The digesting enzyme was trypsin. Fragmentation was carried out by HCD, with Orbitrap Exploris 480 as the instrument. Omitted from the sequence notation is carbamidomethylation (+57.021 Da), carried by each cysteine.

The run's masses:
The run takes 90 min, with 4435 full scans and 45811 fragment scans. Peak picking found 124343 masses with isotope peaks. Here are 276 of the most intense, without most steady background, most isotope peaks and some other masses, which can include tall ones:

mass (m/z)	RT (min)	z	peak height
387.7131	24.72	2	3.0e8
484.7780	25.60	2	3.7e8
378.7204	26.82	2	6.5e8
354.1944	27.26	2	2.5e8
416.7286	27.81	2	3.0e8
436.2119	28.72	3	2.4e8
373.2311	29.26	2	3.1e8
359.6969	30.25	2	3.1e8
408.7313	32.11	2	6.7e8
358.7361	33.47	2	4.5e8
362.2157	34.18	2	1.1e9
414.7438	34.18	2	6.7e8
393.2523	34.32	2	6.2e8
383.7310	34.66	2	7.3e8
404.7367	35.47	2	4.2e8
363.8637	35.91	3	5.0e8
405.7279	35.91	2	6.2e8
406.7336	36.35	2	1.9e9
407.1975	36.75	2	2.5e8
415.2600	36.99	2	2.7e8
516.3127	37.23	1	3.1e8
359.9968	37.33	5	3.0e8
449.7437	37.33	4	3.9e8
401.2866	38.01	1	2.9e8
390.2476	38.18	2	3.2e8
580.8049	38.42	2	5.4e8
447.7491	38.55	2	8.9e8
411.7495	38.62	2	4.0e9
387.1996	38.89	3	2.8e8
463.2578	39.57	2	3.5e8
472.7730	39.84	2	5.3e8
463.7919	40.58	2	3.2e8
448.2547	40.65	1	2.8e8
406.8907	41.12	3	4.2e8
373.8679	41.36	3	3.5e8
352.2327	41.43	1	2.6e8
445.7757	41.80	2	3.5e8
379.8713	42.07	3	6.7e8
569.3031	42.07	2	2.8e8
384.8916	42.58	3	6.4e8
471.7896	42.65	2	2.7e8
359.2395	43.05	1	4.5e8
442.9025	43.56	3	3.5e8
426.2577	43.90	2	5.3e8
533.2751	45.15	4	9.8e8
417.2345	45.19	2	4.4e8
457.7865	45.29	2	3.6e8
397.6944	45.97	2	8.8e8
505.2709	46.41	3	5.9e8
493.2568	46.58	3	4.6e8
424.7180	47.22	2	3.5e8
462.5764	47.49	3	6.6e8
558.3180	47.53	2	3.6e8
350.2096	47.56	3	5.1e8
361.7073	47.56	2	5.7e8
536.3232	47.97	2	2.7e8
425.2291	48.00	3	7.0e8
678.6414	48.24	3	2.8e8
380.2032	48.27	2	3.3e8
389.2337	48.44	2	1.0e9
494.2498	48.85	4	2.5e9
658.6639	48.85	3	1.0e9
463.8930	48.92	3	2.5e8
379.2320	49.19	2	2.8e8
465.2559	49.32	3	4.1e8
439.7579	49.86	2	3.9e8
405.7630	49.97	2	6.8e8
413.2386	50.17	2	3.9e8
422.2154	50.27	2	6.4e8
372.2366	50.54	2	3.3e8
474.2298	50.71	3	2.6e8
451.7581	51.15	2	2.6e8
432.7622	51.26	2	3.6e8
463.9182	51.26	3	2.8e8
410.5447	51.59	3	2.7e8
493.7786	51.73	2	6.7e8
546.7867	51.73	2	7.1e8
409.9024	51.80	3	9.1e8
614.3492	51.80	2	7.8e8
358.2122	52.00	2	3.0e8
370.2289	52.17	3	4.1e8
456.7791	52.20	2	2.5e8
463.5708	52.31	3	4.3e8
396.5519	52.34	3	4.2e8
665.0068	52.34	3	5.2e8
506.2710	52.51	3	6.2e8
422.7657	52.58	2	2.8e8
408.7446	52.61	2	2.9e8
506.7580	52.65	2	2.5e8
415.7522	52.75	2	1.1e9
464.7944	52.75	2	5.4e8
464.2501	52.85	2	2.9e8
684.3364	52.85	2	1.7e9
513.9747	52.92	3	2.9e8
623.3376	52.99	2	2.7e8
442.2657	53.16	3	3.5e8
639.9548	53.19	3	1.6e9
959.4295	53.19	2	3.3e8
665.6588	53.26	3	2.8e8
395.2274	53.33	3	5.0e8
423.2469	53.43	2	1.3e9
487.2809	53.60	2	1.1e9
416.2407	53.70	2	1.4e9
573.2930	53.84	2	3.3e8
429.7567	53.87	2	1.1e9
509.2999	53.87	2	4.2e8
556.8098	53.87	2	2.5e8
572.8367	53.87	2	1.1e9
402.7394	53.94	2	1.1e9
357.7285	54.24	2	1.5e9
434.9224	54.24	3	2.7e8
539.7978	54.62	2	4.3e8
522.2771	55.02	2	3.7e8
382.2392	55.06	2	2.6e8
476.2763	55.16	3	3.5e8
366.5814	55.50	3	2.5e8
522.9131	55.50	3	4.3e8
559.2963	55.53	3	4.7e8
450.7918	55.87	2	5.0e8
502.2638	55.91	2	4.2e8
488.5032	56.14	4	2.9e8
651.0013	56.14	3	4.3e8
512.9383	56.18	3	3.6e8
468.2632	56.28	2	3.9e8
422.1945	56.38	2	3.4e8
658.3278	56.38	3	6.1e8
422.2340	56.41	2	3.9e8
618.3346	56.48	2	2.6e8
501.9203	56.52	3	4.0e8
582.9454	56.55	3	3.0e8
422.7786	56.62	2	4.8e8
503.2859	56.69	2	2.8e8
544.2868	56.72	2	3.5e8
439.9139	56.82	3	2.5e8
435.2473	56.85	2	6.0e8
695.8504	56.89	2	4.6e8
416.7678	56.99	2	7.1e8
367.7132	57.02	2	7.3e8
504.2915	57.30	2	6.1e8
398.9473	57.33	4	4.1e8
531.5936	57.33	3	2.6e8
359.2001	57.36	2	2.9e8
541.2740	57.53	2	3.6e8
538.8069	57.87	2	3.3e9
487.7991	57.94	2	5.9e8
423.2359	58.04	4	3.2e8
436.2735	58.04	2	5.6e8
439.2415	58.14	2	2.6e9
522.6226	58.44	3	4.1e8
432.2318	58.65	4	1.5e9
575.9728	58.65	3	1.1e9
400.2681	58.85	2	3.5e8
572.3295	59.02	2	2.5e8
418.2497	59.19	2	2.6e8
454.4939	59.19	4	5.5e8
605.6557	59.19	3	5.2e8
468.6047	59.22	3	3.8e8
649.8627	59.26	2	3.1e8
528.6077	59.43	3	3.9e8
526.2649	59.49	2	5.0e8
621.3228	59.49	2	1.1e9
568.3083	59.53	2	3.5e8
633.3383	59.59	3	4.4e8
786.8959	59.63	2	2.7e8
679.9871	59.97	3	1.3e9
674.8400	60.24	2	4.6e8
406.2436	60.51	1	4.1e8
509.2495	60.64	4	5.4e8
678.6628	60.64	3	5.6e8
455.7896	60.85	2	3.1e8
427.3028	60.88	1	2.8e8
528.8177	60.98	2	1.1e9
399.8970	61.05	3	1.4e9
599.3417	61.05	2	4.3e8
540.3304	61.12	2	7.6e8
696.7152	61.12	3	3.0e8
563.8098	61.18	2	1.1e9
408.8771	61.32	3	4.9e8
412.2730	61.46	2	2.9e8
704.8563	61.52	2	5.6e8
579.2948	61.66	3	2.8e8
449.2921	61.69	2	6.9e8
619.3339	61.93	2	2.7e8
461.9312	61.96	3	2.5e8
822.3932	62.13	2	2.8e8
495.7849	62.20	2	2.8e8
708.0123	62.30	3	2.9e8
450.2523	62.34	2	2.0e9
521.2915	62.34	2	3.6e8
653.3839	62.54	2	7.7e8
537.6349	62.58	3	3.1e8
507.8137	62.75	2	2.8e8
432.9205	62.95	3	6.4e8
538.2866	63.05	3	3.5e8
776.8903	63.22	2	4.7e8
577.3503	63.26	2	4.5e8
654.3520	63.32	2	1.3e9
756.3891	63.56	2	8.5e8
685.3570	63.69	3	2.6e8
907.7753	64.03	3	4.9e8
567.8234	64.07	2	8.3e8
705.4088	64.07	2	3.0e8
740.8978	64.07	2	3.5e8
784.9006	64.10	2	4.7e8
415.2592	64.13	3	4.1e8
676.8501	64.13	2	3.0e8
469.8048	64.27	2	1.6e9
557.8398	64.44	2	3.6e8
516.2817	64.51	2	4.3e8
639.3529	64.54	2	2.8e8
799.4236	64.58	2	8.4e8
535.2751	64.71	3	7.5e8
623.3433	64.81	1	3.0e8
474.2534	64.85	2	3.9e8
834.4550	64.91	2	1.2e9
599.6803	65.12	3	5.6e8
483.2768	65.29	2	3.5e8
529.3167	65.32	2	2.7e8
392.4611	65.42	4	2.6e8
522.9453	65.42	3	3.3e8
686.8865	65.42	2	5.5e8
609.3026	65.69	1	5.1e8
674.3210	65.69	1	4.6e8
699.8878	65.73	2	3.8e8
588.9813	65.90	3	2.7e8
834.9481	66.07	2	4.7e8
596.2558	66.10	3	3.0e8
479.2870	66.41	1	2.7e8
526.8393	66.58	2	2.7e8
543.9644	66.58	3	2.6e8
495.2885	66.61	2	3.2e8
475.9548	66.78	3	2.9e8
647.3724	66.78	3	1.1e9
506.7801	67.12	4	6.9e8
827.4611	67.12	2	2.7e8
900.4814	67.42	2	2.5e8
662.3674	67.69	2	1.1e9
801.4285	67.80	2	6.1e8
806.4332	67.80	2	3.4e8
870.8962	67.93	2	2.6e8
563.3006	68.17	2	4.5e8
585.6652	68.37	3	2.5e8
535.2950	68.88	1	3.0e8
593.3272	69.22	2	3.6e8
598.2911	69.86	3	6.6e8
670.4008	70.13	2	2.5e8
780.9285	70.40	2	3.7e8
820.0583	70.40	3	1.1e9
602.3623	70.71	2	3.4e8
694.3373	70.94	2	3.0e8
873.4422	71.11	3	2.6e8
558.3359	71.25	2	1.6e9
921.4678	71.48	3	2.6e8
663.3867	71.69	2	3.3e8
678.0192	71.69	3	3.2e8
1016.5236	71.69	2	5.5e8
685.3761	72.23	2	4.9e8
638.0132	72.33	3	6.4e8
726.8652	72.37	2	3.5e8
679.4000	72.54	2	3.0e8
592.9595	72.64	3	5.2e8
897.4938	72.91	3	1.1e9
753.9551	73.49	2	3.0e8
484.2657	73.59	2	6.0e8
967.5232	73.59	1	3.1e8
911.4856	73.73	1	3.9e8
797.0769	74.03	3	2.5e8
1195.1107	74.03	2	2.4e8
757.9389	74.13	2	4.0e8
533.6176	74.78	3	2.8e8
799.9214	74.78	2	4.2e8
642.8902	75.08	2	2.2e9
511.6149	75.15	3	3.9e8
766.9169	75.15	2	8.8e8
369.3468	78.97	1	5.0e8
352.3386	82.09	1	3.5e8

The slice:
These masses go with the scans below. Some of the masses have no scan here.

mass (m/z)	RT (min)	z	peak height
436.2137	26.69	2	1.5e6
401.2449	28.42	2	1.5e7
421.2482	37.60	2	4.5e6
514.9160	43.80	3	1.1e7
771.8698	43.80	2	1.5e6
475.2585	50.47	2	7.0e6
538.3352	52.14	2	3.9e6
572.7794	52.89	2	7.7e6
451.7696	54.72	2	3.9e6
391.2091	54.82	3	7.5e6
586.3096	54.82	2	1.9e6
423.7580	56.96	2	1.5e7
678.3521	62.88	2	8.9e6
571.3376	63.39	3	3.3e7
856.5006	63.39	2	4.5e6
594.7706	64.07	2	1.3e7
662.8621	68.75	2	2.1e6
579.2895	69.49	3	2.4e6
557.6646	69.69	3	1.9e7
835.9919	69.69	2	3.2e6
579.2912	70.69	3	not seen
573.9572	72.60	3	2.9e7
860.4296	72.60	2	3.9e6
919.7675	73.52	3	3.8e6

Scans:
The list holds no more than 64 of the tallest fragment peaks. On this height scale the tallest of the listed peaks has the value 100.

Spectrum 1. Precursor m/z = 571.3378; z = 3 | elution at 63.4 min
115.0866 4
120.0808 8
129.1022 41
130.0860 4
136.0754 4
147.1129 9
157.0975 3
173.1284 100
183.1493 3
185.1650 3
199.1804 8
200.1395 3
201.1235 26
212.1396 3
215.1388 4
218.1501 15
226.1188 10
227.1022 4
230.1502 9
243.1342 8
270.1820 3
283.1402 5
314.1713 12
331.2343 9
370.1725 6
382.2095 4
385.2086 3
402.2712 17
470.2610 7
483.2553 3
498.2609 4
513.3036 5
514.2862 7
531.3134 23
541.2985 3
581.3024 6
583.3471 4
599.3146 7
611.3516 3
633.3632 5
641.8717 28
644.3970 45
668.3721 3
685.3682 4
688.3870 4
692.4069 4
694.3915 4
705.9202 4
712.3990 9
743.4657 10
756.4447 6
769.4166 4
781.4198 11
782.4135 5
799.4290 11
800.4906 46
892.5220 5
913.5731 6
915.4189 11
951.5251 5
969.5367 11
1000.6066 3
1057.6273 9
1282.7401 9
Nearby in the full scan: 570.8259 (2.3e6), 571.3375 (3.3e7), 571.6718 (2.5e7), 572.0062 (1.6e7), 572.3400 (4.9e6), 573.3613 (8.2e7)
Fragment annotation:
| m/z | ion |
|---|---|
| 129.10 | y1-H2O+ |
| 130.09 | y1-NH3+ |
| 147.11 | y1+ |
| 157.10 | int(GV) |
| 173.13 | a2+ |
| 200.14 | y2-H2O+ |
| 201.12 | b2+ |
| 212.14 | int(TK-H2O) |
| 215.14 | int(LT) |
| 218.15 | y2+ |
| 226.12 | int(PQ) |
| 230.15 | int(TK) |
| 243.13 | int(LE) |
| 270.18 | int(LGV) |
| 283.14 | int(PQG) |
| 314.17 | int(LEA) |
| 331.23 | y3+ |
| 370.17 | int(PQGS) |
| 385.21 | int(EALA) |
| 402.27 | y4+ |
| 483.26 | int(PQGSL) |
| 513.30 | y5-H2O+ |
| 514.29 | y5-NH3+ |
| 531.31 | y5+ |
| 633.36 | y13-NH3++ |
| 641.87 | y13++ |
| 644.40 | y6+ |
| 694.39 | b7-H2O+ |
| 705.92 | y14++ |
| 712.40 | b7+ |
| 743.47 | y7+ |
| 756.44 | y15++ |
| 781.42 | b8-H2O+ |
| 799.43 | b8+ |
| 800.49 | y8+ |
| 913.57 | y9+ |
| 951.53 | b10-H2O+ |
| 969.54 | b10+ |
| 1000.61 | y10+ |
| 1057.63 | y11+ |
| 1282.74 | y13+ |
Call: SLTKPQGSLGVLEALAK
Assignment confidence: near certain, 99%

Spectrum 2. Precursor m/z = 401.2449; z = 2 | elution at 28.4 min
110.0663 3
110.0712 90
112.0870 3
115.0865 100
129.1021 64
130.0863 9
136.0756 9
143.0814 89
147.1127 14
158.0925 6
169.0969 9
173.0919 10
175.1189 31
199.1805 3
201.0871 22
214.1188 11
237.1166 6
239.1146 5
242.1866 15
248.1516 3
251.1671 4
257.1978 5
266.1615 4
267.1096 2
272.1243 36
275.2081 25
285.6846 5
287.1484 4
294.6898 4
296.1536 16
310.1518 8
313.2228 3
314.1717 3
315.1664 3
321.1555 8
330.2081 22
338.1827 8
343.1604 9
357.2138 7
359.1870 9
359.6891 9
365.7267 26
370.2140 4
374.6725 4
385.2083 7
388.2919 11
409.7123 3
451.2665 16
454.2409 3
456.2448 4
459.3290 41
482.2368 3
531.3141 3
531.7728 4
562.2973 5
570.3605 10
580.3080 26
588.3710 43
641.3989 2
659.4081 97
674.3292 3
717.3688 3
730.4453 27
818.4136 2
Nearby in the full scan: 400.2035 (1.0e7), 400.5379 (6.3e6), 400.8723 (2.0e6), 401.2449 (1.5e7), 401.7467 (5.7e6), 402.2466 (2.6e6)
Fragment annotation:
| m/z | ion |
|---|---|
| 115.09 | a2+ |
| 129.10 | y1-H2O+ |
| 130.09 | y1-NH3+ |
| 143.08 | b2+ |
| 147.11 | y1+ |
| 173.09 | int(AE-CO) |
| 201.09 | int(AE) |
| 214.12 | b3+ |
| 242.19 | int(LK) |
| 257.20 | y2-H2O+ |
| 272.12 | int(AAE) |
| 275.21 | y2+ |
| 285.68 | y5-H2O++ |
| 294.69 | y5++ |
| 313.22 | int(ALK) |
| 314.17 | int(EAL) |
| 315.17 | a4+ |
| 330.21 | y6++ |
| 343.16 | b4+ |
| 357.21 | y7-NH3++ |
| 365.73 | y7++ |
| 385.21 | int(AEAL) |
| 388.29 | y3+ |
| 459.33 | y4+ |
| 570.36 | y5-H2O+ |
| 588.37 | y5+ |
| 641.40 | y6-H2O+ |
| 659.41 | y6+ |
| 730.45 | y7+ |
Call: AAAEALKK
Assignment confidence: near certain, 99%
Another precursor seems to contribute: HKDTHEIYR (3+, m/z 400.20): y1+ 175.12, b2+ 266.16, y2+ 338.18, y3+ 451.27, b4+ 482.24, y4+ 580.31, y5+ 717.37, y6+ 818.41

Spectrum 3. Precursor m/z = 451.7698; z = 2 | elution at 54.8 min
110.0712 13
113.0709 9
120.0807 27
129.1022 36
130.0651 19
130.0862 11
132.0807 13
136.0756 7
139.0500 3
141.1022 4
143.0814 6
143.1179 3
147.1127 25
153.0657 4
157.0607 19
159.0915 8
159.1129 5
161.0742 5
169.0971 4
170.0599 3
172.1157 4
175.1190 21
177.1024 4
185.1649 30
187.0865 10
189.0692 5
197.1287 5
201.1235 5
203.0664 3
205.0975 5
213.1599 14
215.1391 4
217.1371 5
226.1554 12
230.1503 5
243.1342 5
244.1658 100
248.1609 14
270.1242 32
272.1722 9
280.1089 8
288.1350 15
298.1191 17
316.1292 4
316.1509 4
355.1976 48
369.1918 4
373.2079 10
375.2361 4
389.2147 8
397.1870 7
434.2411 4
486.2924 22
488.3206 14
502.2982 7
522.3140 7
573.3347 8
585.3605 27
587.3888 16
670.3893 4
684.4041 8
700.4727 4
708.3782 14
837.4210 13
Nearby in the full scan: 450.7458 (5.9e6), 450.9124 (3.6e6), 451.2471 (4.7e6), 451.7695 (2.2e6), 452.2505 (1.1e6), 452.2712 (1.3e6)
Fragment annotation:
| m/z | ion |
|---|---|
| 175.12 | y1+ |
| 203.07 | b2+ |
| 316.15 | b3+ |
| 375.24 | y3+ |
| 488.32 | y4+ |
| 587.39 | y5+ |
| 700.47 | y6+ |
Call: SDIVILSR
Assignment confidence: very likely, 90%
Another precursor seems to contribute: FKQEFPAIVDR (3+, m/z 450.58): y3+ 389.21, y4+ 502.30, y5+ 573.33, y6+ 670.39

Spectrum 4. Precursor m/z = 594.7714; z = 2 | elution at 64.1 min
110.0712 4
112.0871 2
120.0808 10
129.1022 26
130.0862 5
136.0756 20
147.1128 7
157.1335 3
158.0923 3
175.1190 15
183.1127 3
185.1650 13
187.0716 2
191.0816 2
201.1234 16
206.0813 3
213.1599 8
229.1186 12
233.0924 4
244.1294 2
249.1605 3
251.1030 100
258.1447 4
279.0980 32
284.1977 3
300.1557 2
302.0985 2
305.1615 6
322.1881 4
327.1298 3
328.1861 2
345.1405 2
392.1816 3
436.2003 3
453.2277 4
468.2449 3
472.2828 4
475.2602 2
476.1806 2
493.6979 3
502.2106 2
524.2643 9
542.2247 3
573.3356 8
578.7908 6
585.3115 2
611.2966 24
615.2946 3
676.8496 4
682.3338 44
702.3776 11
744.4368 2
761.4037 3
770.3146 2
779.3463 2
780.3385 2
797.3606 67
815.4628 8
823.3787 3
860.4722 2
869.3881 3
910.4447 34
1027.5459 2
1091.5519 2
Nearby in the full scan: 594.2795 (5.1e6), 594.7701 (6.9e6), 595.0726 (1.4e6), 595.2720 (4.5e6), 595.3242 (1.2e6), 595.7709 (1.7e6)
Fragment annotation: -
Call: unidentified

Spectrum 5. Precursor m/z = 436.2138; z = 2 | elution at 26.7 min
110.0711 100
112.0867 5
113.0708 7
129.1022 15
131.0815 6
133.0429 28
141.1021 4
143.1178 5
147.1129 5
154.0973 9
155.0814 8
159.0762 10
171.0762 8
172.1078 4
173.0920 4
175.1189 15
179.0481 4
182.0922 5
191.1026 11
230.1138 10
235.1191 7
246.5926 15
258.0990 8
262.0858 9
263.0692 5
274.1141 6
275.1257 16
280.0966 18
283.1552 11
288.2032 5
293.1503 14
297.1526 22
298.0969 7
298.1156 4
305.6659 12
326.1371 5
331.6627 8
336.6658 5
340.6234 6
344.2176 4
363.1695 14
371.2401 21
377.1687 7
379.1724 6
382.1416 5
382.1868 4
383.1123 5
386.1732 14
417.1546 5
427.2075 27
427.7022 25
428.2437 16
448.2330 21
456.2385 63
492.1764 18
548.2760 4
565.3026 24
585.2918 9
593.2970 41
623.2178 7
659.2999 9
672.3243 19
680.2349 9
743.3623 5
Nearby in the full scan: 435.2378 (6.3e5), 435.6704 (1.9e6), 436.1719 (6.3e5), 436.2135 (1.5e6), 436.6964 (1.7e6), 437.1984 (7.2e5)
Fragment annotation:
| m/z | ion |
|---|---|
| 110.07 | imm H |
| 112.09 | imm R-NH3 |
| 133.04 | imm C(cam) |
| 172.11 | a2+ |
| 175.12 | y1+ |
| 182.09 | b2-H2O+ |
| 288.20 | y2+ |
| 293.15 | y4++ |
| 336.67 | y5++ |
| 427.21 | parent-H2O++ |
| 427.70 | parent-NH3++ |
| 448.23 | y3+ |
| 585.29 | y4+ |
| 672.32 | y5+ |
| 743.36 | y6+ |
Call: QASHCLR
Assignment confidence: near certain, 99%

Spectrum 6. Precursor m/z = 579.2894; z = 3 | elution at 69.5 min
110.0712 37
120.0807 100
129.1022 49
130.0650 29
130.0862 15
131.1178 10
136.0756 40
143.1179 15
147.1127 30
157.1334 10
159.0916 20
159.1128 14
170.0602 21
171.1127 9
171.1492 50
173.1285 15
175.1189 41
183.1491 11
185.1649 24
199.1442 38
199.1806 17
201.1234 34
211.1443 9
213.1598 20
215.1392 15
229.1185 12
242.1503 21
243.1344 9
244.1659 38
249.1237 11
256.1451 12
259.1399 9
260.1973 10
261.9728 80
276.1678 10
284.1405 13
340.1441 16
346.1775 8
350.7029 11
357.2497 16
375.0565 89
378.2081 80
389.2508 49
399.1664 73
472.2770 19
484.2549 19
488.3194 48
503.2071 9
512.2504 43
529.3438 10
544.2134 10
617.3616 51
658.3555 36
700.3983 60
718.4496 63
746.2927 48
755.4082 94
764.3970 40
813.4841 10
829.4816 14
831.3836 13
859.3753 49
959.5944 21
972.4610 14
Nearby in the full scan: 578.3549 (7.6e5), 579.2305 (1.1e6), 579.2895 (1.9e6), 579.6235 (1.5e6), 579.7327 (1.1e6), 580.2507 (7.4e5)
Fragment annotation:
| m/z | ion |
|---|---|
| 110.07 | imm H |
| 136.08 | imm Y |
| 175.12 | y1+ |
| 259.14 | y2-NH3+ |
| 276.17 | y2+ |
| 340.14 | b3+ |
| 389.25 | y3+ |
| 488.32 | y4+ |
| 503.21 | b4+ |
| 544.21 | int(HYQD) |
| 617.36 | y5+ |
| 700.40 | y6-CH4SO+ |
| 746.29 | b6+ |
| 764.40 | y6+ |
| 813.48 | y7-CH4SO+ |
| 831.38 | a7+ |
| 859.38 | b7+ |
| 972.46 | b8+ |
Call: AMHYQDLIM[+15.9949]EVLTR
Assignment confidence: near certain, 99%

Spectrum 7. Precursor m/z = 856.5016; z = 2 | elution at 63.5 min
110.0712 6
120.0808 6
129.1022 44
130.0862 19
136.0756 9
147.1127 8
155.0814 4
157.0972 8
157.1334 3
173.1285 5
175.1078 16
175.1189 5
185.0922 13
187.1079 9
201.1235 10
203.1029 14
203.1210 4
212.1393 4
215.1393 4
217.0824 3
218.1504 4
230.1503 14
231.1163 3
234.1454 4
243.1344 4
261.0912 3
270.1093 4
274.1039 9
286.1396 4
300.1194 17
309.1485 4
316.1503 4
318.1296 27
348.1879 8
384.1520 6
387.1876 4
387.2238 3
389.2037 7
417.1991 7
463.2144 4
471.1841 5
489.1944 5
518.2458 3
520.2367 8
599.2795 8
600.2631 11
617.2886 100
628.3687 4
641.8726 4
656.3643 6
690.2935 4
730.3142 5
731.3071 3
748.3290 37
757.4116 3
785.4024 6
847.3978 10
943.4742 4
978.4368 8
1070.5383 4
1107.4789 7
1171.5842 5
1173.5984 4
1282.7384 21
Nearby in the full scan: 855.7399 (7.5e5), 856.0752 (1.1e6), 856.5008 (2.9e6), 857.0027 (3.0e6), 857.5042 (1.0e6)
Same neutral mass and time as scan 1, whose b2+, y2+, y13+ and y13++ recur. So this is probably the same peptide, though this scan can't settle it alone.
Fragment annotation: -
Call: unassigned

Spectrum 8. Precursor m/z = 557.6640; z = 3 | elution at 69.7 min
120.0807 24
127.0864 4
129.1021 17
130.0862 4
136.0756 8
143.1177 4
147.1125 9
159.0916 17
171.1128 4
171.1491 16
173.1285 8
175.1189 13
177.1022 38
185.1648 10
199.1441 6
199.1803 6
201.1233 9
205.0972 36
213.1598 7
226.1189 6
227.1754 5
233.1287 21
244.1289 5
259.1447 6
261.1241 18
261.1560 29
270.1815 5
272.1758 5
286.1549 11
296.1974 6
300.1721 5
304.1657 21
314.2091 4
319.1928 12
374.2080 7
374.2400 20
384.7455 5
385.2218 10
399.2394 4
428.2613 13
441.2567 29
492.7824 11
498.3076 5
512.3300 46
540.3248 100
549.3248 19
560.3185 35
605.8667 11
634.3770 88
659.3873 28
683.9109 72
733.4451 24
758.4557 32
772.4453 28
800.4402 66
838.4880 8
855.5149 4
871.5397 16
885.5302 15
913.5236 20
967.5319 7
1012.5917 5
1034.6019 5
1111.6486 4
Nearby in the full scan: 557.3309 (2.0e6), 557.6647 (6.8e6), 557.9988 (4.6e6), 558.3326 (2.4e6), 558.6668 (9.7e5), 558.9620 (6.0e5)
Fragment annotation:
| m/z | ion |
|---|---|
| 129.10 | y1-H2O+ |
| 130.09 | y1-NH3+ |
| 136.08 | imm Y |
| 147.11 | y1+ |
| 159.09 | imm W |
| 244.13 | y2-NH3+ |
| 261.16 | y2+ |
| 319.19 | b6++ |
| 374.21 | int(PYI) |
| 374.24 | y3+ |
| 385.22 | int(VVW) |
| 399.24 | int(VWL) |
| 441.26 | b4+ |
| 498.31 | int(IVVW) |
| 512.33 | a5+ |
| 540.32 | b5+ |
| 560.32 | y4+ |
| 659.39 | y5+ |
| 758.46 | y6+ |
| 772.45 | a7+ |
| 800.44 | b7+ |
| 871.54 | y7+ |
| 885.53 | a8+ |
| 913.52 | b8+ |
| 1012.59 | b9+ |
| 1034.60 | y8+ |
Call: RQVGVPYIVVWLNK
Assignment confidence: near certain, 99%

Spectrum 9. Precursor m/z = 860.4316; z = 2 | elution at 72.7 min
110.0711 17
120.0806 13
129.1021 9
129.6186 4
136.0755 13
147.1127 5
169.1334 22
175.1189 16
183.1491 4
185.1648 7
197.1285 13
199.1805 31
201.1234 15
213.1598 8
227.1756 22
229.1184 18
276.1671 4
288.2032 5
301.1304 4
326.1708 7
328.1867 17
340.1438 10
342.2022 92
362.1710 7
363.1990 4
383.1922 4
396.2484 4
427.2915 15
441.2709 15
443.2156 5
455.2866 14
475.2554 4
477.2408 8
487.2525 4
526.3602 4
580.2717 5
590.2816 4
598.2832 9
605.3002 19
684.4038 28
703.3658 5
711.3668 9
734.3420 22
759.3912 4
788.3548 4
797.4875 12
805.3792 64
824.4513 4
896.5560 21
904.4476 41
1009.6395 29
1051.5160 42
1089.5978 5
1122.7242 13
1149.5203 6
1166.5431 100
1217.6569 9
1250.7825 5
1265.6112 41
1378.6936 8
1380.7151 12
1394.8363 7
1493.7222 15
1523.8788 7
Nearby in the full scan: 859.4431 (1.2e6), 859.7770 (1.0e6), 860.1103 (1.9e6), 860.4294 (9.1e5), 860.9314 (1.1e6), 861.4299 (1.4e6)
Relative to scan 6, this peptide measures about 16.00 Da lighter. The peaks in common include scan 6's b3+, y1+ and y2+.
Fragment annotation:
| m/z | ion |
|---|---|
| 110.07 | imm H |
| 136.08 | imm Y |
| 175.12 | y1+ |
| 276.17 | y2+ |
| 340.14 | b3+ |
| 759.39 | y12++ |
| 1089.60 | y9+ |
| 1217.66 | y10+ |
| 1380.72 | y11+ |
Call: AMHYQDLIMEVLTR
Assignment confidence: very likely, 90%
Another precursor seems to contribute: LLDLVDFVAEQNSTR (2+, m/z 860.45): b2+ 227.18, b3+ 342.20, y3+ 363.20, b4+ 455.29, y4+ 477.24, y5+ 605.30, y6+ 734.34, y7+ 805.38, y8+ 904.45, y9+ 1051.52, y10+ 1166.54, y11+ 1265.61, y12+ 1378.69, y13+ 1493.72

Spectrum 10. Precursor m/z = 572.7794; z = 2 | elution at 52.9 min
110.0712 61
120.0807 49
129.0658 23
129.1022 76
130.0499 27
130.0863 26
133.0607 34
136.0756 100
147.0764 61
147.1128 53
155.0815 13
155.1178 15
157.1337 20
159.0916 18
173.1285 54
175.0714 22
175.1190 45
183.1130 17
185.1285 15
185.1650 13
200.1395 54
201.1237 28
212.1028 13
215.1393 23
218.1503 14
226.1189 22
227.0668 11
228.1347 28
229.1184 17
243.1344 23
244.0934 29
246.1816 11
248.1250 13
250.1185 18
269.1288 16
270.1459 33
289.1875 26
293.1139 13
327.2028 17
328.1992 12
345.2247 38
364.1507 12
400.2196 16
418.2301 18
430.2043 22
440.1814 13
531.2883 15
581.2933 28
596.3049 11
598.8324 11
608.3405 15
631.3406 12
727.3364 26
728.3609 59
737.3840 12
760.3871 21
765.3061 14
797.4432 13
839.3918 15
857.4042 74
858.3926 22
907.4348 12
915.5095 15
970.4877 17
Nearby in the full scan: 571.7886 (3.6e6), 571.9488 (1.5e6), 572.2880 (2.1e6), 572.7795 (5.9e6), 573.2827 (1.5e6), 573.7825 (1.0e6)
Fragment annotation:
| m/z | ion |
|---|---|
| 120.08 | imm F |
| 129.10 | y1-H2O+ |
| 130.09 | y1-NH3+ |
| 136.08 | imm Y |
| 147.08 | a2+ |
| 147.11 | y1+ |
| 175.07 | b2+ |
| 200.14 | y2-H2O+ |
| 201.12 | y2-NH3+ |
| 218.15 | y2+ |
| 270.15 | b3-H2O+ |
| 289.19 | y3+ |
| 364.15 | int(YEA) |
| 400.22 | y4-H2O+ |
| 418.23 | y4+ |
| 440.18 | int(EFY) |
| 581.29 | y5+ |
| 727.34 | b6+ |
| 728.36 | y6+ |
| 839.39 | y7-H2O+ |
| 857.40 | y7+ |
| 970.49 | y8+ |
Call: SSIEFYEAAK
Assignment confidence: near certain, 99%

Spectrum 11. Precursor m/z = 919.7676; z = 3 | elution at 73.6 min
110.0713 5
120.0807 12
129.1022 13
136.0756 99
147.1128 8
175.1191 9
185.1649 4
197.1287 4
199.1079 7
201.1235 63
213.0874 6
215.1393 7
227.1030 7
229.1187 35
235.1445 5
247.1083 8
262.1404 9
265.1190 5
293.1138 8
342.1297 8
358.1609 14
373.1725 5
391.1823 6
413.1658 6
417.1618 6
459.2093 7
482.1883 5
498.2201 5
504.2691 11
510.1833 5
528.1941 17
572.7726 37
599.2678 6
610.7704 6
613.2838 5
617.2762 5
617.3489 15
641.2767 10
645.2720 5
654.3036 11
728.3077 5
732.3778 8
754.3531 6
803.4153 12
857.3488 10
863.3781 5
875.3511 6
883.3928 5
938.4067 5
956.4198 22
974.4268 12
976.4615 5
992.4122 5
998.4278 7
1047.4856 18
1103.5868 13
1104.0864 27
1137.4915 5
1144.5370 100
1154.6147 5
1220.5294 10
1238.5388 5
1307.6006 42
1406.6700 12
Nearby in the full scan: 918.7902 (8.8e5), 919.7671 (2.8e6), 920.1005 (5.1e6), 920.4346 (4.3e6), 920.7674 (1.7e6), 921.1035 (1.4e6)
Fragment annotation:
| m/z | ion |
|---|---|
| 129.10 | y1-H2O+ |
| 136.08 | imm Y |
| 147.11 | y1+ |
| 197.13 | int(TL-H2O) |
| 199.11 | int(PE-CO) |
| 201.12 | a2+ |
| 215.14 | int(TL) |
| 227.10 | int(PE) |
| 229.12 | b2+ |
| 247.11 | int(YT-H2O) |
| 262.14 | y2+ |
| 265.12 | int(YT) |
| 342.13 | int(PED) |
| 358.16 | b3+ |
| 373.17 | y3-H2O+ |
| 391.18 | y3+ |
| 413.17 | int(PEDA) |
| 417.16 | int(ETGE) |
| 459.21 | b4+ |
| 498.22 | b5-H2O+ |
| 504.27 | y4+ |
| 528.19 | int(PEDAD) |
| 572.77 | y10++ |
| 617.28 | a6+ |
| 617.35 | y5+ |
| 641.28 | int(PEDADL) |
| 645.27 | b6+ |
| 654.30 | y11++ |
| 732.38 | y6+ |
| 803.42 | y7+ |
| 857.35 | b8-H2O+ |
| 956.42 | b9-H2O+ |
| 974.43 | b9+ |
| 1047.49 | y9+ |
| 1137.49 | b10+ |
| 1144.54 | y10+ |
| 1220.53 | b11-H2O+ |
| 1238.54 | b11+ |
| 1307.60 | y11+ |
| 1406.67 | y12+ |
Call: DLETGEETVYTLVYPEDADLLEDK
Assignment confidence: near certain, 99%

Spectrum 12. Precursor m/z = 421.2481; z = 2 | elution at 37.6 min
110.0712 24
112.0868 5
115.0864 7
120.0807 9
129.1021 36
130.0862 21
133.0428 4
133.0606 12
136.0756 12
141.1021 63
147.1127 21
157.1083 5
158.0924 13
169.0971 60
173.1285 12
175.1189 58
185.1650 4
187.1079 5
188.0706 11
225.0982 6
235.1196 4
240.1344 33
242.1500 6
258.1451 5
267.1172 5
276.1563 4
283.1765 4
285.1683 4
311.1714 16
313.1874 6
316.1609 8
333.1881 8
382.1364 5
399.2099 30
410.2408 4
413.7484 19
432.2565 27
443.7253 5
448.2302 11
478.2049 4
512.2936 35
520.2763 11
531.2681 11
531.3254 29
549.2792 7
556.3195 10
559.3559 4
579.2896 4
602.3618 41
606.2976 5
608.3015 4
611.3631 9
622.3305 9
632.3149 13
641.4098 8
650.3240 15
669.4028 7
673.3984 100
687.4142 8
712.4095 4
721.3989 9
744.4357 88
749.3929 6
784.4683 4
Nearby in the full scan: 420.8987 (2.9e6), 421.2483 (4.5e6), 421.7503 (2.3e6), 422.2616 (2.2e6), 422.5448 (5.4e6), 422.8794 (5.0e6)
Fragment annotation:
| m/z | ion |
|---|---|
| 112.09 | imm R-NH3 |
| 141.10 | a2+ |
| 157.11 | y1-H2O+ |
| 158.09 | y1-NH3+ |
| 169.10 | b2+ |
| 175.12 | y1+ |
| 187.11 | int(VS) |
| 240.13 | b3+ |
| 242.15 | int(AAV) |
| 258.15 | int(VSA) |
| 283.18 | a4+ |
| 311.17 | b4+ |
| 313.19 | int(AAAV) |
| 316.16 | y3-NH3+ |
| 333.19 | y3+ |
| 410.24 | b5+ |
| 432.26 | y4+ |
| 531.33 | y5+ |
| 602.36 | y6+ |
| 673.40 | y7+ |
| 744.44 | y8+ |
Call: PAAAVVSAR
Assignment confidence: near certain, 99%

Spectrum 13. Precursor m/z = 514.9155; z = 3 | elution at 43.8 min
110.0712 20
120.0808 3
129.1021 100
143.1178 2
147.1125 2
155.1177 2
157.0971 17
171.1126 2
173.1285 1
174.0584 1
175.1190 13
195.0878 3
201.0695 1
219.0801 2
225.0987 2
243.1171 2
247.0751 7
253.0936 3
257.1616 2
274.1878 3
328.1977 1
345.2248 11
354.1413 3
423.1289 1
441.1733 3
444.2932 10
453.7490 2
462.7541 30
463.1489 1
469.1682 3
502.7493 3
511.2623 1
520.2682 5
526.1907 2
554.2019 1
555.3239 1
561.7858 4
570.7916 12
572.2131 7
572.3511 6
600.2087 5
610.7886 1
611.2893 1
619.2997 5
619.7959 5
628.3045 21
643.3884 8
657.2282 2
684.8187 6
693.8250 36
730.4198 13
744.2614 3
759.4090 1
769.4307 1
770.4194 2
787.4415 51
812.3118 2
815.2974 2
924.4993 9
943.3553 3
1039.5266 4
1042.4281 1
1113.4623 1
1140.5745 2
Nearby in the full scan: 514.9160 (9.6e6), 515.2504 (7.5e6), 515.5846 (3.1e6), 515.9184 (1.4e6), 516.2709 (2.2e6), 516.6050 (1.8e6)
Fragment annotation:
| m/z | ion |
|---|---|
| 110.07 | imm H |
| 129.10 | a2+ |
| 143.12 | int(VA-CO) |
| 157.10 | b2+ |
| 171.11 | int(VA) |
| 175.12 | y1+ |
| 195.09 | int(HG) |
| 219.08 | int(MD-CO) |
| 225.10 | int(DH-CO) |
| 247.08 | int(MD) |
| 253.09 | int(DH) |
| 257.16 | y2-NH3+ |
| 274.19 | y2+ |
| 328.20 | y3-NH3+ |
| 345.22 | y3+ |
| 354.14 | int(TDH) |
| 444.29 | y4+ |
| 453.75 | y9-H2O++ |
| 462.75 | y9++ |
| 463.15 | int(MDTD) |
| 469.17 | int(DTDH) |
| 511.26 | y10-H2O++ |
| 520.27 | y10++ |
| 555.32 | y5-NH3+ |
| 561.79 | y11-H2O++ |
| 570.79 | y11++ |
| 572.35 | y5+ |
| 619.30 | y12-H2O++ |
| 619.80 | y12-NH3++ |
| 628.30 | y12++ |
| 643.39 | y6+ |
| 684.82 | b14++ |
| 693.83 | y13++ |
| 730.42 | y7+ |
| 769.43 | y8-H2O+ |
| 770.42 | y8-NH3+ |
| 787.44 | y8+ |
| 924.50 | y9+ |
| 1039.53 | y10+ |
| 1140.57 | y11+ |
Call: GVMDTDHGSAQVAVR
Assignment confidence: near certain, 99%

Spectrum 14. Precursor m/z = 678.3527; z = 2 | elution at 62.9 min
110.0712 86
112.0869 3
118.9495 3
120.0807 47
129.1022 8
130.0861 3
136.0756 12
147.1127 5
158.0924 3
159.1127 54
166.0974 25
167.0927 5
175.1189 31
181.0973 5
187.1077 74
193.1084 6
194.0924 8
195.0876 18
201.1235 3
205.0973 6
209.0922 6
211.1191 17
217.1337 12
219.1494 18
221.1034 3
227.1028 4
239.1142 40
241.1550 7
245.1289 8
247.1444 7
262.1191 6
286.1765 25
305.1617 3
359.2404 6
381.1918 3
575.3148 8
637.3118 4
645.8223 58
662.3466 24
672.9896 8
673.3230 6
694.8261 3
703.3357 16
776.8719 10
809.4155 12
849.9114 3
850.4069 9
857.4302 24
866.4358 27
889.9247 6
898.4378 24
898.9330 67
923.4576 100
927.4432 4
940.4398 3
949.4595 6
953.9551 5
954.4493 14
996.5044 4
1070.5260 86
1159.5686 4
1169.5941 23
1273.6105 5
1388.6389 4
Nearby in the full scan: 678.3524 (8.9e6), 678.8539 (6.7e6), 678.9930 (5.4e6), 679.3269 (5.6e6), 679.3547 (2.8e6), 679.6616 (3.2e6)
Fragment annotation:
| m/z | ion |
|---|---|
| 112.09 | imm R-NH3 |
| 120.08 | imm F |
| 158.09 | y1-NH3+ |
| 159.11 | a2+ |
| 175.12 | y1+ |
| 187.11 | b2+ |
| 205.10 | int(FG) |
| 219.15 | int(VF-CO) |
| 247.14 | int(VF) |
| 262.12 | int(FGG) |
| 286.18 | b3+ |
| 359.24 | y3+ |
| 575.31 | y5+ |
| 662.35 | y6+ |
| 809.42 | y7+ |
| 850.41 | b9-H2O+ |
| 866.44 | y8+ |
| 923.46 | y9+ |
| 1070.53 | y10+ |
| 1169.59 | y11+ |
Call: SVVFGGFSSEALR
Assignment confidence: near certain, 99%

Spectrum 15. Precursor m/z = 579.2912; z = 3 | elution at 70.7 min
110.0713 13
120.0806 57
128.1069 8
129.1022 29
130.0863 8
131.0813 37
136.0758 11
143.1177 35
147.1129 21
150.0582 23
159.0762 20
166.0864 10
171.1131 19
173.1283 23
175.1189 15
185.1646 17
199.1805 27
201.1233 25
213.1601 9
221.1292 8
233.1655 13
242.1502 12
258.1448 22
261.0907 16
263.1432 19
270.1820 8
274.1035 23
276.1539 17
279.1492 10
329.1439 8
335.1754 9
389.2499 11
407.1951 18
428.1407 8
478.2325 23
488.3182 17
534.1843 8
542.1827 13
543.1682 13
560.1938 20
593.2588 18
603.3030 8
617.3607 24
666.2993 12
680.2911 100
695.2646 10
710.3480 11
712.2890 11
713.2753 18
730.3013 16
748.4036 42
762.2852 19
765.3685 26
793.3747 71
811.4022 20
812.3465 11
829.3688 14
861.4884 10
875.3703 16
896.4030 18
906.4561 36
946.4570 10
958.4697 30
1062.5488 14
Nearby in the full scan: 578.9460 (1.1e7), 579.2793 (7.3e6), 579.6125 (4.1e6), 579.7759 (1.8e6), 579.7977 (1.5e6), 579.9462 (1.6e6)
Same precursor as scan 6. A modification may sit on another residue here, which would move the fragments between the two sites. The peaks in common include scan 6's y1+, y3+, y4+ and y5+.
Fragment annotation:
| m/z | ion |
|---|---|
| 110.07 | imm H |
| 136.08 | imm Y |
| 175.12 | y1+ |
| 389.25 | y3+ |
| 488.32 | y4+ |
| 617.36 | y5+ |
| 748.40 | y6+ |
| 762.29 | b6+ |
| 861.49 | y7+ |
| 875.37 | b7+ |
Call: AM[+15.9949]HYQDLIMEVLTR
Assignment confidence: very likely, 90%
Another precursor seems to contribute: VTFTDFLGMK (2+, m/z 579.80): y1+ 147.11, b2+ 201.12, y3+ 335.18, y6+ 710.35, y7+ 811.40, y8+ 958.47

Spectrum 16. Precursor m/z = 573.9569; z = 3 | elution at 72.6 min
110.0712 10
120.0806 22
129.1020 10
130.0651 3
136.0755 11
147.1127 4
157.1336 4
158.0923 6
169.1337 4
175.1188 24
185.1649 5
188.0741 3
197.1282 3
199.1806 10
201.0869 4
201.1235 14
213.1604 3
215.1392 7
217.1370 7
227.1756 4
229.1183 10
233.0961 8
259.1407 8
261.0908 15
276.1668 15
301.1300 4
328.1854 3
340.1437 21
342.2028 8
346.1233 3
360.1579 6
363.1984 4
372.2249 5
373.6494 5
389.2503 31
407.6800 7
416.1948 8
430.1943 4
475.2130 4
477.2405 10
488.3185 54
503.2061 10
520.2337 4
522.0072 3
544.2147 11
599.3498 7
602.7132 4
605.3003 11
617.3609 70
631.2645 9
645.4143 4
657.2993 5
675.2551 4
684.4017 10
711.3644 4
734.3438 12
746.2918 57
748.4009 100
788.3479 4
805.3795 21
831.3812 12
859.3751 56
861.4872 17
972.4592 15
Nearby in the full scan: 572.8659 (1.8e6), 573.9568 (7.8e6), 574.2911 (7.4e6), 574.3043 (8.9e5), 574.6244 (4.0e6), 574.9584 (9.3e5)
Same neutral mass as scan 9, in a different charge state and at about the same time. Recurring here: that scan's b3+, y1+ and y2+.
Fragment annotation:
| m/z | ion |
|---|---|
| 110.07 | imm H |
| 136.08 | imm Y |
| 158.09 | y1-NH3+ |
| 175.12 | y1+ |
| 185.16 | int(VL-CO) |
| 197.13 | int(LT-H2O) |
| 201.12 | int(DL-CO) |
| 213.16 | int(VL) |
| 215.14 | int(LT) |
| 229.12 | int(DL) |
| 233.10 | int(ME-CO) |
| 259.14 | y2-NH3+ |
| 261.09 | int(ME) |
| 276.17 | y2+ |
| 301.13 | int(HY) |
| 340.14 | b3+ |
| 360.16 | int(MEV) |
| 372.22 | y3-NH3+ |
| 373.65 | b6++ |
| 389.25 | y3+ |
| 430.19 | b7++ |
| 475.21 | a4+ |
| 488.32 | y4+ |
| 503.21 | b4+ |
| 544.21 | int(HYQD) |
| 599.35 | y5-H2O+ |
| 617.36 | y5+ |
| 631.26 | b5+ |
| 657.30 | b11-H2O++ |
| 746.29 | b6+ |
| 748.40 | y6+ |
| 831.38 | a7+ |
| 859.38 | b7+ |
| 861.49 | y7+ |
| 972.46 | b8+ |
Call: AMHYQDLIMEVLTR
Assignment confidence: near certain, 99%
Another precursor seems to contribute: LLDLVDFVAEQNSTR (3+, m/z 573.97): b2+ 227.18, b3+ 342.20, y3+ 363.20, y4+ 477.24, y5+ 605.30, y6+ 734.34, y7+ 805.38

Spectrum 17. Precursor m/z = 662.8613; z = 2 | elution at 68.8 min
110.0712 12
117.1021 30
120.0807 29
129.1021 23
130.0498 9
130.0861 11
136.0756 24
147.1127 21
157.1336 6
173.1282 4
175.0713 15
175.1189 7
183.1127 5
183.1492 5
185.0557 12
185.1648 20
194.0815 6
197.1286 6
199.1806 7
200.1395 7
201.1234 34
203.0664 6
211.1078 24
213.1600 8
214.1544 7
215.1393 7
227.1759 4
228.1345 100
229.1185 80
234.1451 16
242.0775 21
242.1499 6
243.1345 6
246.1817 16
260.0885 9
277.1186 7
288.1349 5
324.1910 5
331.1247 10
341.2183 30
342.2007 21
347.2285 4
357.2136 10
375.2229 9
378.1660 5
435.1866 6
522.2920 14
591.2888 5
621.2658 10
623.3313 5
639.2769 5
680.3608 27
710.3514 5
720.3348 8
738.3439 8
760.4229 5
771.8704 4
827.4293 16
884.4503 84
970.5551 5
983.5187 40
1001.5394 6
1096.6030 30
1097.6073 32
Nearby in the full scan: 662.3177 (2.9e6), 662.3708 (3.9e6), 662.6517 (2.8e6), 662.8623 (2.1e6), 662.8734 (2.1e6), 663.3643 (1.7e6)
Fragment annotation:
| m/z | ion |
|---|---|
| 120.08 | imm F |
| 129.10 | y1-H2O+ |
| 130.09 | y1-NH3+ |
| 147.11 | y1+ |
| 185.16 | int(LV-CO) |
| 201.12 | a2+ |
| 211.11 | b2-H2O+ |
| 213.16 | int(LV) |
| 215.14 | int(Q[+0.9840]L-CO) |
| 229.12 | b2+ |
| 243.13 | int(Q[+0.9840]L) |
| 246.18 | y2+ |
| 277.12 | int(FE) |
| 324.19 | b3-H2O+ |
| 342.20 | b3+ |
| 357.21 | y3-H2O+ |
| 375.22 | y3+ |
| 378.17 | int(TFE) |
| 435.19 | int(GTFE) |
| 522.29 | y4+ |
| 680.36 | y6+ |
| 827.43 | y7+ |
| 884.45 | y8+ |
| 983.52 | y9+ |
| 1096.60 | y10+ |
| 1097.61 | y10+ iso1 |
Call: VQ[+0.9840]LVGFGTFEVK
Assignment confidence: very likely, 95%

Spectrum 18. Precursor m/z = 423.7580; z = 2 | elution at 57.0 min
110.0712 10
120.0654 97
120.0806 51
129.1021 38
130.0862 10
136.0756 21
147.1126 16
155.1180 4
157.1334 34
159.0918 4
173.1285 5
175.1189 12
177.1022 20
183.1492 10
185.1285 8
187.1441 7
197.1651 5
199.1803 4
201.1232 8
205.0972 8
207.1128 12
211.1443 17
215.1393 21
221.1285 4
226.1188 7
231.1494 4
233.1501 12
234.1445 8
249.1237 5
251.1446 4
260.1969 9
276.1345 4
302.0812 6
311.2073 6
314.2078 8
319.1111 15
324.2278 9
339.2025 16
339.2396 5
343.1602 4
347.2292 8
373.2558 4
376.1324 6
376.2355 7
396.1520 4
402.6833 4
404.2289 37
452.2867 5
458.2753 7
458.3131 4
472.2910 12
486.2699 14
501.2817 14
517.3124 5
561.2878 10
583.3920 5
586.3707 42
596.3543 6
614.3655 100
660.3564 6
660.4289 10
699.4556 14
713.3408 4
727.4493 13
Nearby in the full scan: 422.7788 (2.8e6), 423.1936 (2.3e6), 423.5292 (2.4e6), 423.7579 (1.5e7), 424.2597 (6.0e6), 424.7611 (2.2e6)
Fragment annotation:
| m/z | ion |
|---|---|
| 120.07 | y1+ |
| 120.08 | imm F |
| 177.10 | int(FG-CO) |
| 183.15 | int(PL-CO) |
| 205.10 | int(FG) |
| 211.14 | int(PL) |
| 215.14 | y2-H2O+ |
| 226.12 | int(GAP) |
| 233.15 | y2+ |
| 251.14 | b5++ |
| 276.13 | int(FGA) |
| 324.23 | int(PLI) |
| 339.20 | int(GAPL) |
| 376.24 | a4+ |
| 404.23 | b4+ |
| 501.28 | b5+ |
| 586.37 | a6+ |
| 596.35 | b6-H2O+ |
| 614.37 | b6+ |
| 699.46 | a7+ |
| 727.45 | b7+ |
Call: KFGAPLIT
Assignment confidence: very likely, 90%

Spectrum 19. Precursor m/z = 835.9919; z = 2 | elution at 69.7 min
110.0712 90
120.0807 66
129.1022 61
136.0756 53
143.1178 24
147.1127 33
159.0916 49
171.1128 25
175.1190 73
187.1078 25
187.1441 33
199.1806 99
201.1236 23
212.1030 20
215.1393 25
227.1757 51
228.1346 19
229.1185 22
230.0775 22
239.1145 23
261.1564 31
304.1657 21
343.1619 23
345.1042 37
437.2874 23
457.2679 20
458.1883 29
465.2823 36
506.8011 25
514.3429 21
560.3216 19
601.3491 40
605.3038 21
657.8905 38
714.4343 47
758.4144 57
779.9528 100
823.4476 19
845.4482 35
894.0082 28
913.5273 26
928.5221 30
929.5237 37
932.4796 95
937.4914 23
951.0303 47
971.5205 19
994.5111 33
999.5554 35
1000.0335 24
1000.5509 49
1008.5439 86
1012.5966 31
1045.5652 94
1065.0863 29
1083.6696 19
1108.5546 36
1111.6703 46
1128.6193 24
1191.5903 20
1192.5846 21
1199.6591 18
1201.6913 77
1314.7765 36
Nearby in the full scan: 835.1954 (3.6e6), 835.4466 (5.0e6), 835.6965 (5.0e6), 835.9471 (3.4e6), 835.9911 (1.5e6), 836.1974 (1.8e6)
Fragment annotation:
| m/z | ion |
|---|---|
| 129.10 | y1-H2O+ |
| 136.08 | imm Y |
| 147.11 | y1+ |
| 159.09 | imm W |
| 261.16 | y2+ |
| 457.27 | b8++ |
| 506.80 | b9++ |
| 560.32 | y4+ |
| 913.53 | b8+ |
| 1012.60 | b9+ |
| 1083.67 | a10+ |
| 1111.67 | b10+ |
Call: RQVGVPYIVVWLNK
Assignment confidence: toss-up, 50%
Alternatives: other (toss-up, 50%)

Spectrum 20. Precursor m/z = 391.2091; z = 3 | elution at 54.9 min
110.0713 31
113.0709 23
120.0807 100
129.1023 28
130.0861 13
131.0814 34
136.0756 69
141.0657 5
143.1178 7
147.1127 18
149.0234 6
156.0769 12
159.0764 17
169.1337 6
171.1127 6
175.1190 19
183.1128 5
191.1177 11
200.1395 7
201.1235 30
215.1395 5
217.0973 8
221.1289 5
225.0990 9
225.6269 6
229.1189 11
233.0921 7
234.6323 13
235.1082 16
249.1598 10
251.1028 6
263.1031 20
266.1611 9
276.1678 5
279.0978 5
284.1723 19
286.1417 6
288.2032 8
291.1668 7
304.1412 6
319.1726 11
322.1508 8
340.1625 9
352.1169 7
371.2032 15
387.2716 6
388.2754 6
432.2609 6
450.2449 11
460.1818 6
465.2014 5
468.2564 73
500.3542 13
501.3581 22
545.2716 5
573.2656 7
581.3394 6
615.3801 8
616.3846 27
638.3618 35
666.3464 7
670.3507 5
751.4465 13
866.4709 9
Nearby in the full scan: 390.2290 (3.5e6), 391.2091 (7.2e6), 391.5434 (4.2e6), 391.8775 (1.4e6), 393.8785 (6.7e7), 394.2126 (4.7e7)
Fragment annotation:
| m/z | ion |
|---|---|
| 110.07 | imm H |
| 120.08 | imm F |
| 129.10 | y1-H2O+ |
| 130.09 | y1-NH3+ |
| 131.08 | a2+ |
| 141.07 | b2-H2O+ |
| 143.12 | int(IG-CO) |
| 147.11 | y1+ |
| 159.08 | b2+ |
| 171.11 | int(IG) |
| 201.12 | int(DI-CO) |
| 225.10 | int(SH) |
| 225.63 | y4-H2O++ |
| 229.12 | int(DI) |
| 234.63 | y4++ |
| 235.11 | int(FD-CO) |
| 263.10 | int(FD) |
| 266.16 | y2-H2O+ |
| 284.17 | y2+ |
| 286.14 | int(DIG) |
| 304.14 | int(PSH-H2O) |
| 322.15 | int(PSH) |
| 371.20 | y3+ |
| 450.24 | y4-H2O+ |
| 468.26 | y4+ |
| 573.27 | b6-H2O+ |
| 581.34 | y5+ |
| 638.36 | y6+ |
| 751.45 | y7+ |
| 866.47 | y8+ |
Call: GTFDIGLPSHK
Assignment confidence: near certain, 99%

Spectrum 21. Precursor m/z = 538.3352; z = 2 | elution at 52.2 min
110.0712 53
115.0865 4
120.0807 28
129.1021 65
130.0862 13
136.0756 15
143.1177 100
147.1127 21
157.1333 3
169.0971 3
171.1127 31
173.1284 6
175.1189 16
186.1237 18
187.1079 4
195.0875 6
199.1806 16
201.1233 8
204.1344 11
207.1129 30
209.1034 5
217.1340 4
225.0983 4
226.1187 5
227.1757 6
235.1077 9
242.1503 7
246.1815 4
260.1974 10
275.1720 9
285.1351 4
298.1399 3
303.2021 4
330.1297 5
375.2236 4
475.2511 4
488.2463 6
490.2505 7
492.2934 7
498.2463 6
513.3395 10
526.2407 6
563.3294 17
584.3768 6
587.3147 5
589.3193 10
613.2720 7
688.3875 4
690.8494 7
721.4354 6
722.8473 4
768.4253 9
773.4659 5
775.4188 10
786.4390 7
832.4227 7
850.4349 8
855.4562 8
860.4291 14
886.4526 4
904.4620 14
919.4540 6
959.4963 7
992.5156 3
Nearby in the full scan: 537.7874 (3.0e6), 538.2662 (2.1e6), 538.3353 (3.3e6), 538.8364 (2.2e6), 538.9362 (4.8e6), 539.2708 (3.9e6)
Fragment annotation: -
Call: none found
Some peaks fit a peptide that may have been co-isolated: AVESVVDDIK (2+, m/z 537.79): y1+ 147.11, b2+ 171.11, y2+ 260.20, y3+ 375.22, y4+ 490.25, y5+ 589.32, y6+ 688.39, y7+ 775.42, y8+ 904.46

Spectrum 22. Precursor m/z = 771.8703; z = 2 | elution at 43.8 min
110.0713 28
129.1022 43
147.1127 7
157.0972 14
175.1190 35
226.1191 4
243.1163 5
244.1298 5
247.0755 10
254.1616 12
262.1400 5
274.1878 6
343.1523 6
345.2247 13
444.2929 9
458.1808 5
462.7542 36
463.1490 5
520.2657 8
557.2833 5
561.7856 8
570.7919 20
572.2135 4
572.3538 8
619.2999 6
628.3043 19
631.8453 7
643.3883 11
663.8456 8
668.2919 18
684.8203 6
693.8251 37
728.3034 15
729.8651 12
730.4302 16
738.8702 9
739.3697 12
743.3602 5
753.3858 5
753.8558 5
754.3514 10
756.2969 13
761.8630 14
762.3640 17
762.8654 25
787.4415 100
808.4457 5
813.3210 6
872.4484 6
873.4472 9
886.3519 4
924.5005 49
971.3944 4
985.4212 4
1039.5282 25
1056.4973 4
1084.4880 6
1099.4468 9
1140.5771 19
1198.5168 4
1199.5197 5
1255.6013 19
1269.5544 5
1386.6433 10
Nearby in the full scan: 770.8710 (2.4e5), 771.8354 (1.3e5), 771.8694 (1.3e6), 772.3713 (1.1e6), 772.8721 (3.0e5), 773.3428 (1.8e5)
The same neutral mass as scan 13, at another charge and at about the same time. The peaks in common include that scan's y9+, y9++, y10+, y10++, y11+, y11++, y12++ and y13++.
Fragment annotation:
| m/z | ion |
|---|---|
| 110.07 | imm H |
| 129.10 | a2+ |
| 157.10 | b2+ |
| 175.12 | y1+ |
| 247.08 | int(MD) |
| 274.19 | y2+ |
| 345.22 | y3+ |
| 444.29 | y4+ |
| 462.75 | y9++ |
| 463.15 | int(MDTD) |
| 520.27 | y10++ |
| 561.79 | y11-H2O++ |
| 570.79 | y11++ |
| 572.35 | y5+ |
| 619.30 | y12-H2O++ |
| 628.30 | y12++ |
| 643.39 | y6+ |
| 684.82 | b14++ |
| 693.83 | y13++ |
| 728.30 | a7+ |
| 743.36 | y14++ |
| 756.30 | b7+ |
| 762.87 | parent-H2O++ |
| 787.44 | y8+ |
| 813.32 | b8+ |
| 924.50 | y9+ |
| 971.39 | b10+ |
| 1039.53 | y10+ |
| 1099.45 | b11+ |
| 1140.58 | y11+ |
| 1198.52 | b12+ |
| 1199.52 | b12+ iso1 |
| 1255.60 | y12+ |
| 1269.55 | b13+ |
| 1386.64 | y13+ |
Call: GVMDTDHGSAQVAVR
Assignment confidence: near certain, 99%

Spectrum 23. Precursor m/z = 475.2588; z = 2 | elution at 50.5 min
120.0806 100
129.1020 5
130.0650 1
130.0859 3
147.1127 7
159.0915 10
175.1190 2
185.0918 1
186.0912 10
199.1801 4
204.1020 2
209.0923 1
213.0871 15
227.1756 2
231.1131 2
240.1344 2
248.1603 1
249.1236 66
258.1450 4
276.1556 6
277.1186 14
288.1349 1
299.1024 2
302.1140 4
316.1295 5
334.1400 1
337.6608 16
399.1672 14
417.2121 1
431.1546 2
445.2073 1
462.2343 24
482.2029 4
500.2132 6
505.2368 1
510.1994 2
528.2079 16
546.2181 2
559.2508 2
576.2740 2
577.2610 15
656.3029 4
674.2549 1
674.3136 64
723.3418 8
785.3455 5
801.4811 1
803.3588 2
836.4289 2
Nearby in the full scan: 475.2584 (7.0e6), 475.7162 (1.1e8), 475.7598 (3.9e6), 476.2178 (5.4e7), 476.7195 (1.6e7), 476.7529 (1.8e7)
Fragment annotation:
| m/z | ion |
|---|---|
| 120.08 | imm F |
| 175.12 | y1+ |
| 199.18 | a2+ |
| 227.18 | b2+ |
| 505.24 | y4+ |
| 559.25 | y5-NH3+ |
| 576.27 | y5+ |
| 723.34 | y6+ |
| 836.43 | y7+ |
Call: ILFANSER
Assignment confidence: likely, 80%
Alternatives: other (long shot, 20%)
Another precursor seems to contribute: FEPDWEK (2+, m/z 475.72): y1+ 147.11, y2+ 276.16, b2+ 277.12, y3+ 462.23, y4+ 577.26, y5+ 674.31, y6+ 803.36

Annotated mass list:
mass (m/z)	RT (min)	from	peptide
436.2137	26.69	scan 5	QASHCLR
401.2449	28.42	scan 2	AAAEALKK
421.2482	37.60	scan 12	PAAAVVSAR
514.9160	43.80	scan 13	GVMDTDHGSAQVAVR
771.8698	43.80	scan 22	GVMDTDHGSAQVAVR
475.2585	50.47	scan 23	ILFANSER (uncertain)
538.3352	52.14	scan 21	unlabelled
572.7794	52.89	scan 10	SSIEFYEAAK
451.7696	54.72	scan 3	SDIVILSR
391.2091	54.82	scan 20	GTFDIGLPSHK
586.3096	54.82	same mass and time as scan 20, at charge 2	GTFDIGLPSHK
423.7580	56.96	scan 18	KFGAPLIT
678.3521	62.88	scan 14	SVVFGGFSSEALR
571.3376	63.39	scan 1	SLTKPQGSLGVLEALAK
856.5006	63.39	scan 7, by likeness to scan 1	SLTKPQGSLGVLEALAK
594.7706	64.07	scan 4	unlabelled
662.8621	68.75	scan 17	VQ[+0.9840]LVGFGTFEVK
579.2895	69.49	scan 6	AMHYQDLIM[+15.9949]EVLTR
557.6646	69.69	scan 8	RQVGVPYIVVWLNK
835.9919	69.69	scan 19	RQVGVPYIVVWLNK (only a guess)
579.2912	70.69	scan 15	AM[+15.9949]HYQDLIMEVLTR
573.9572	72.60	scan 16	AMHYQDLIMEVLTR
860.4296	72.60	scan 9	AMHYQDLIMEVLTR
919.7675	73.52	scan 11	DLETGEETVYTLVYPEDADLLEDK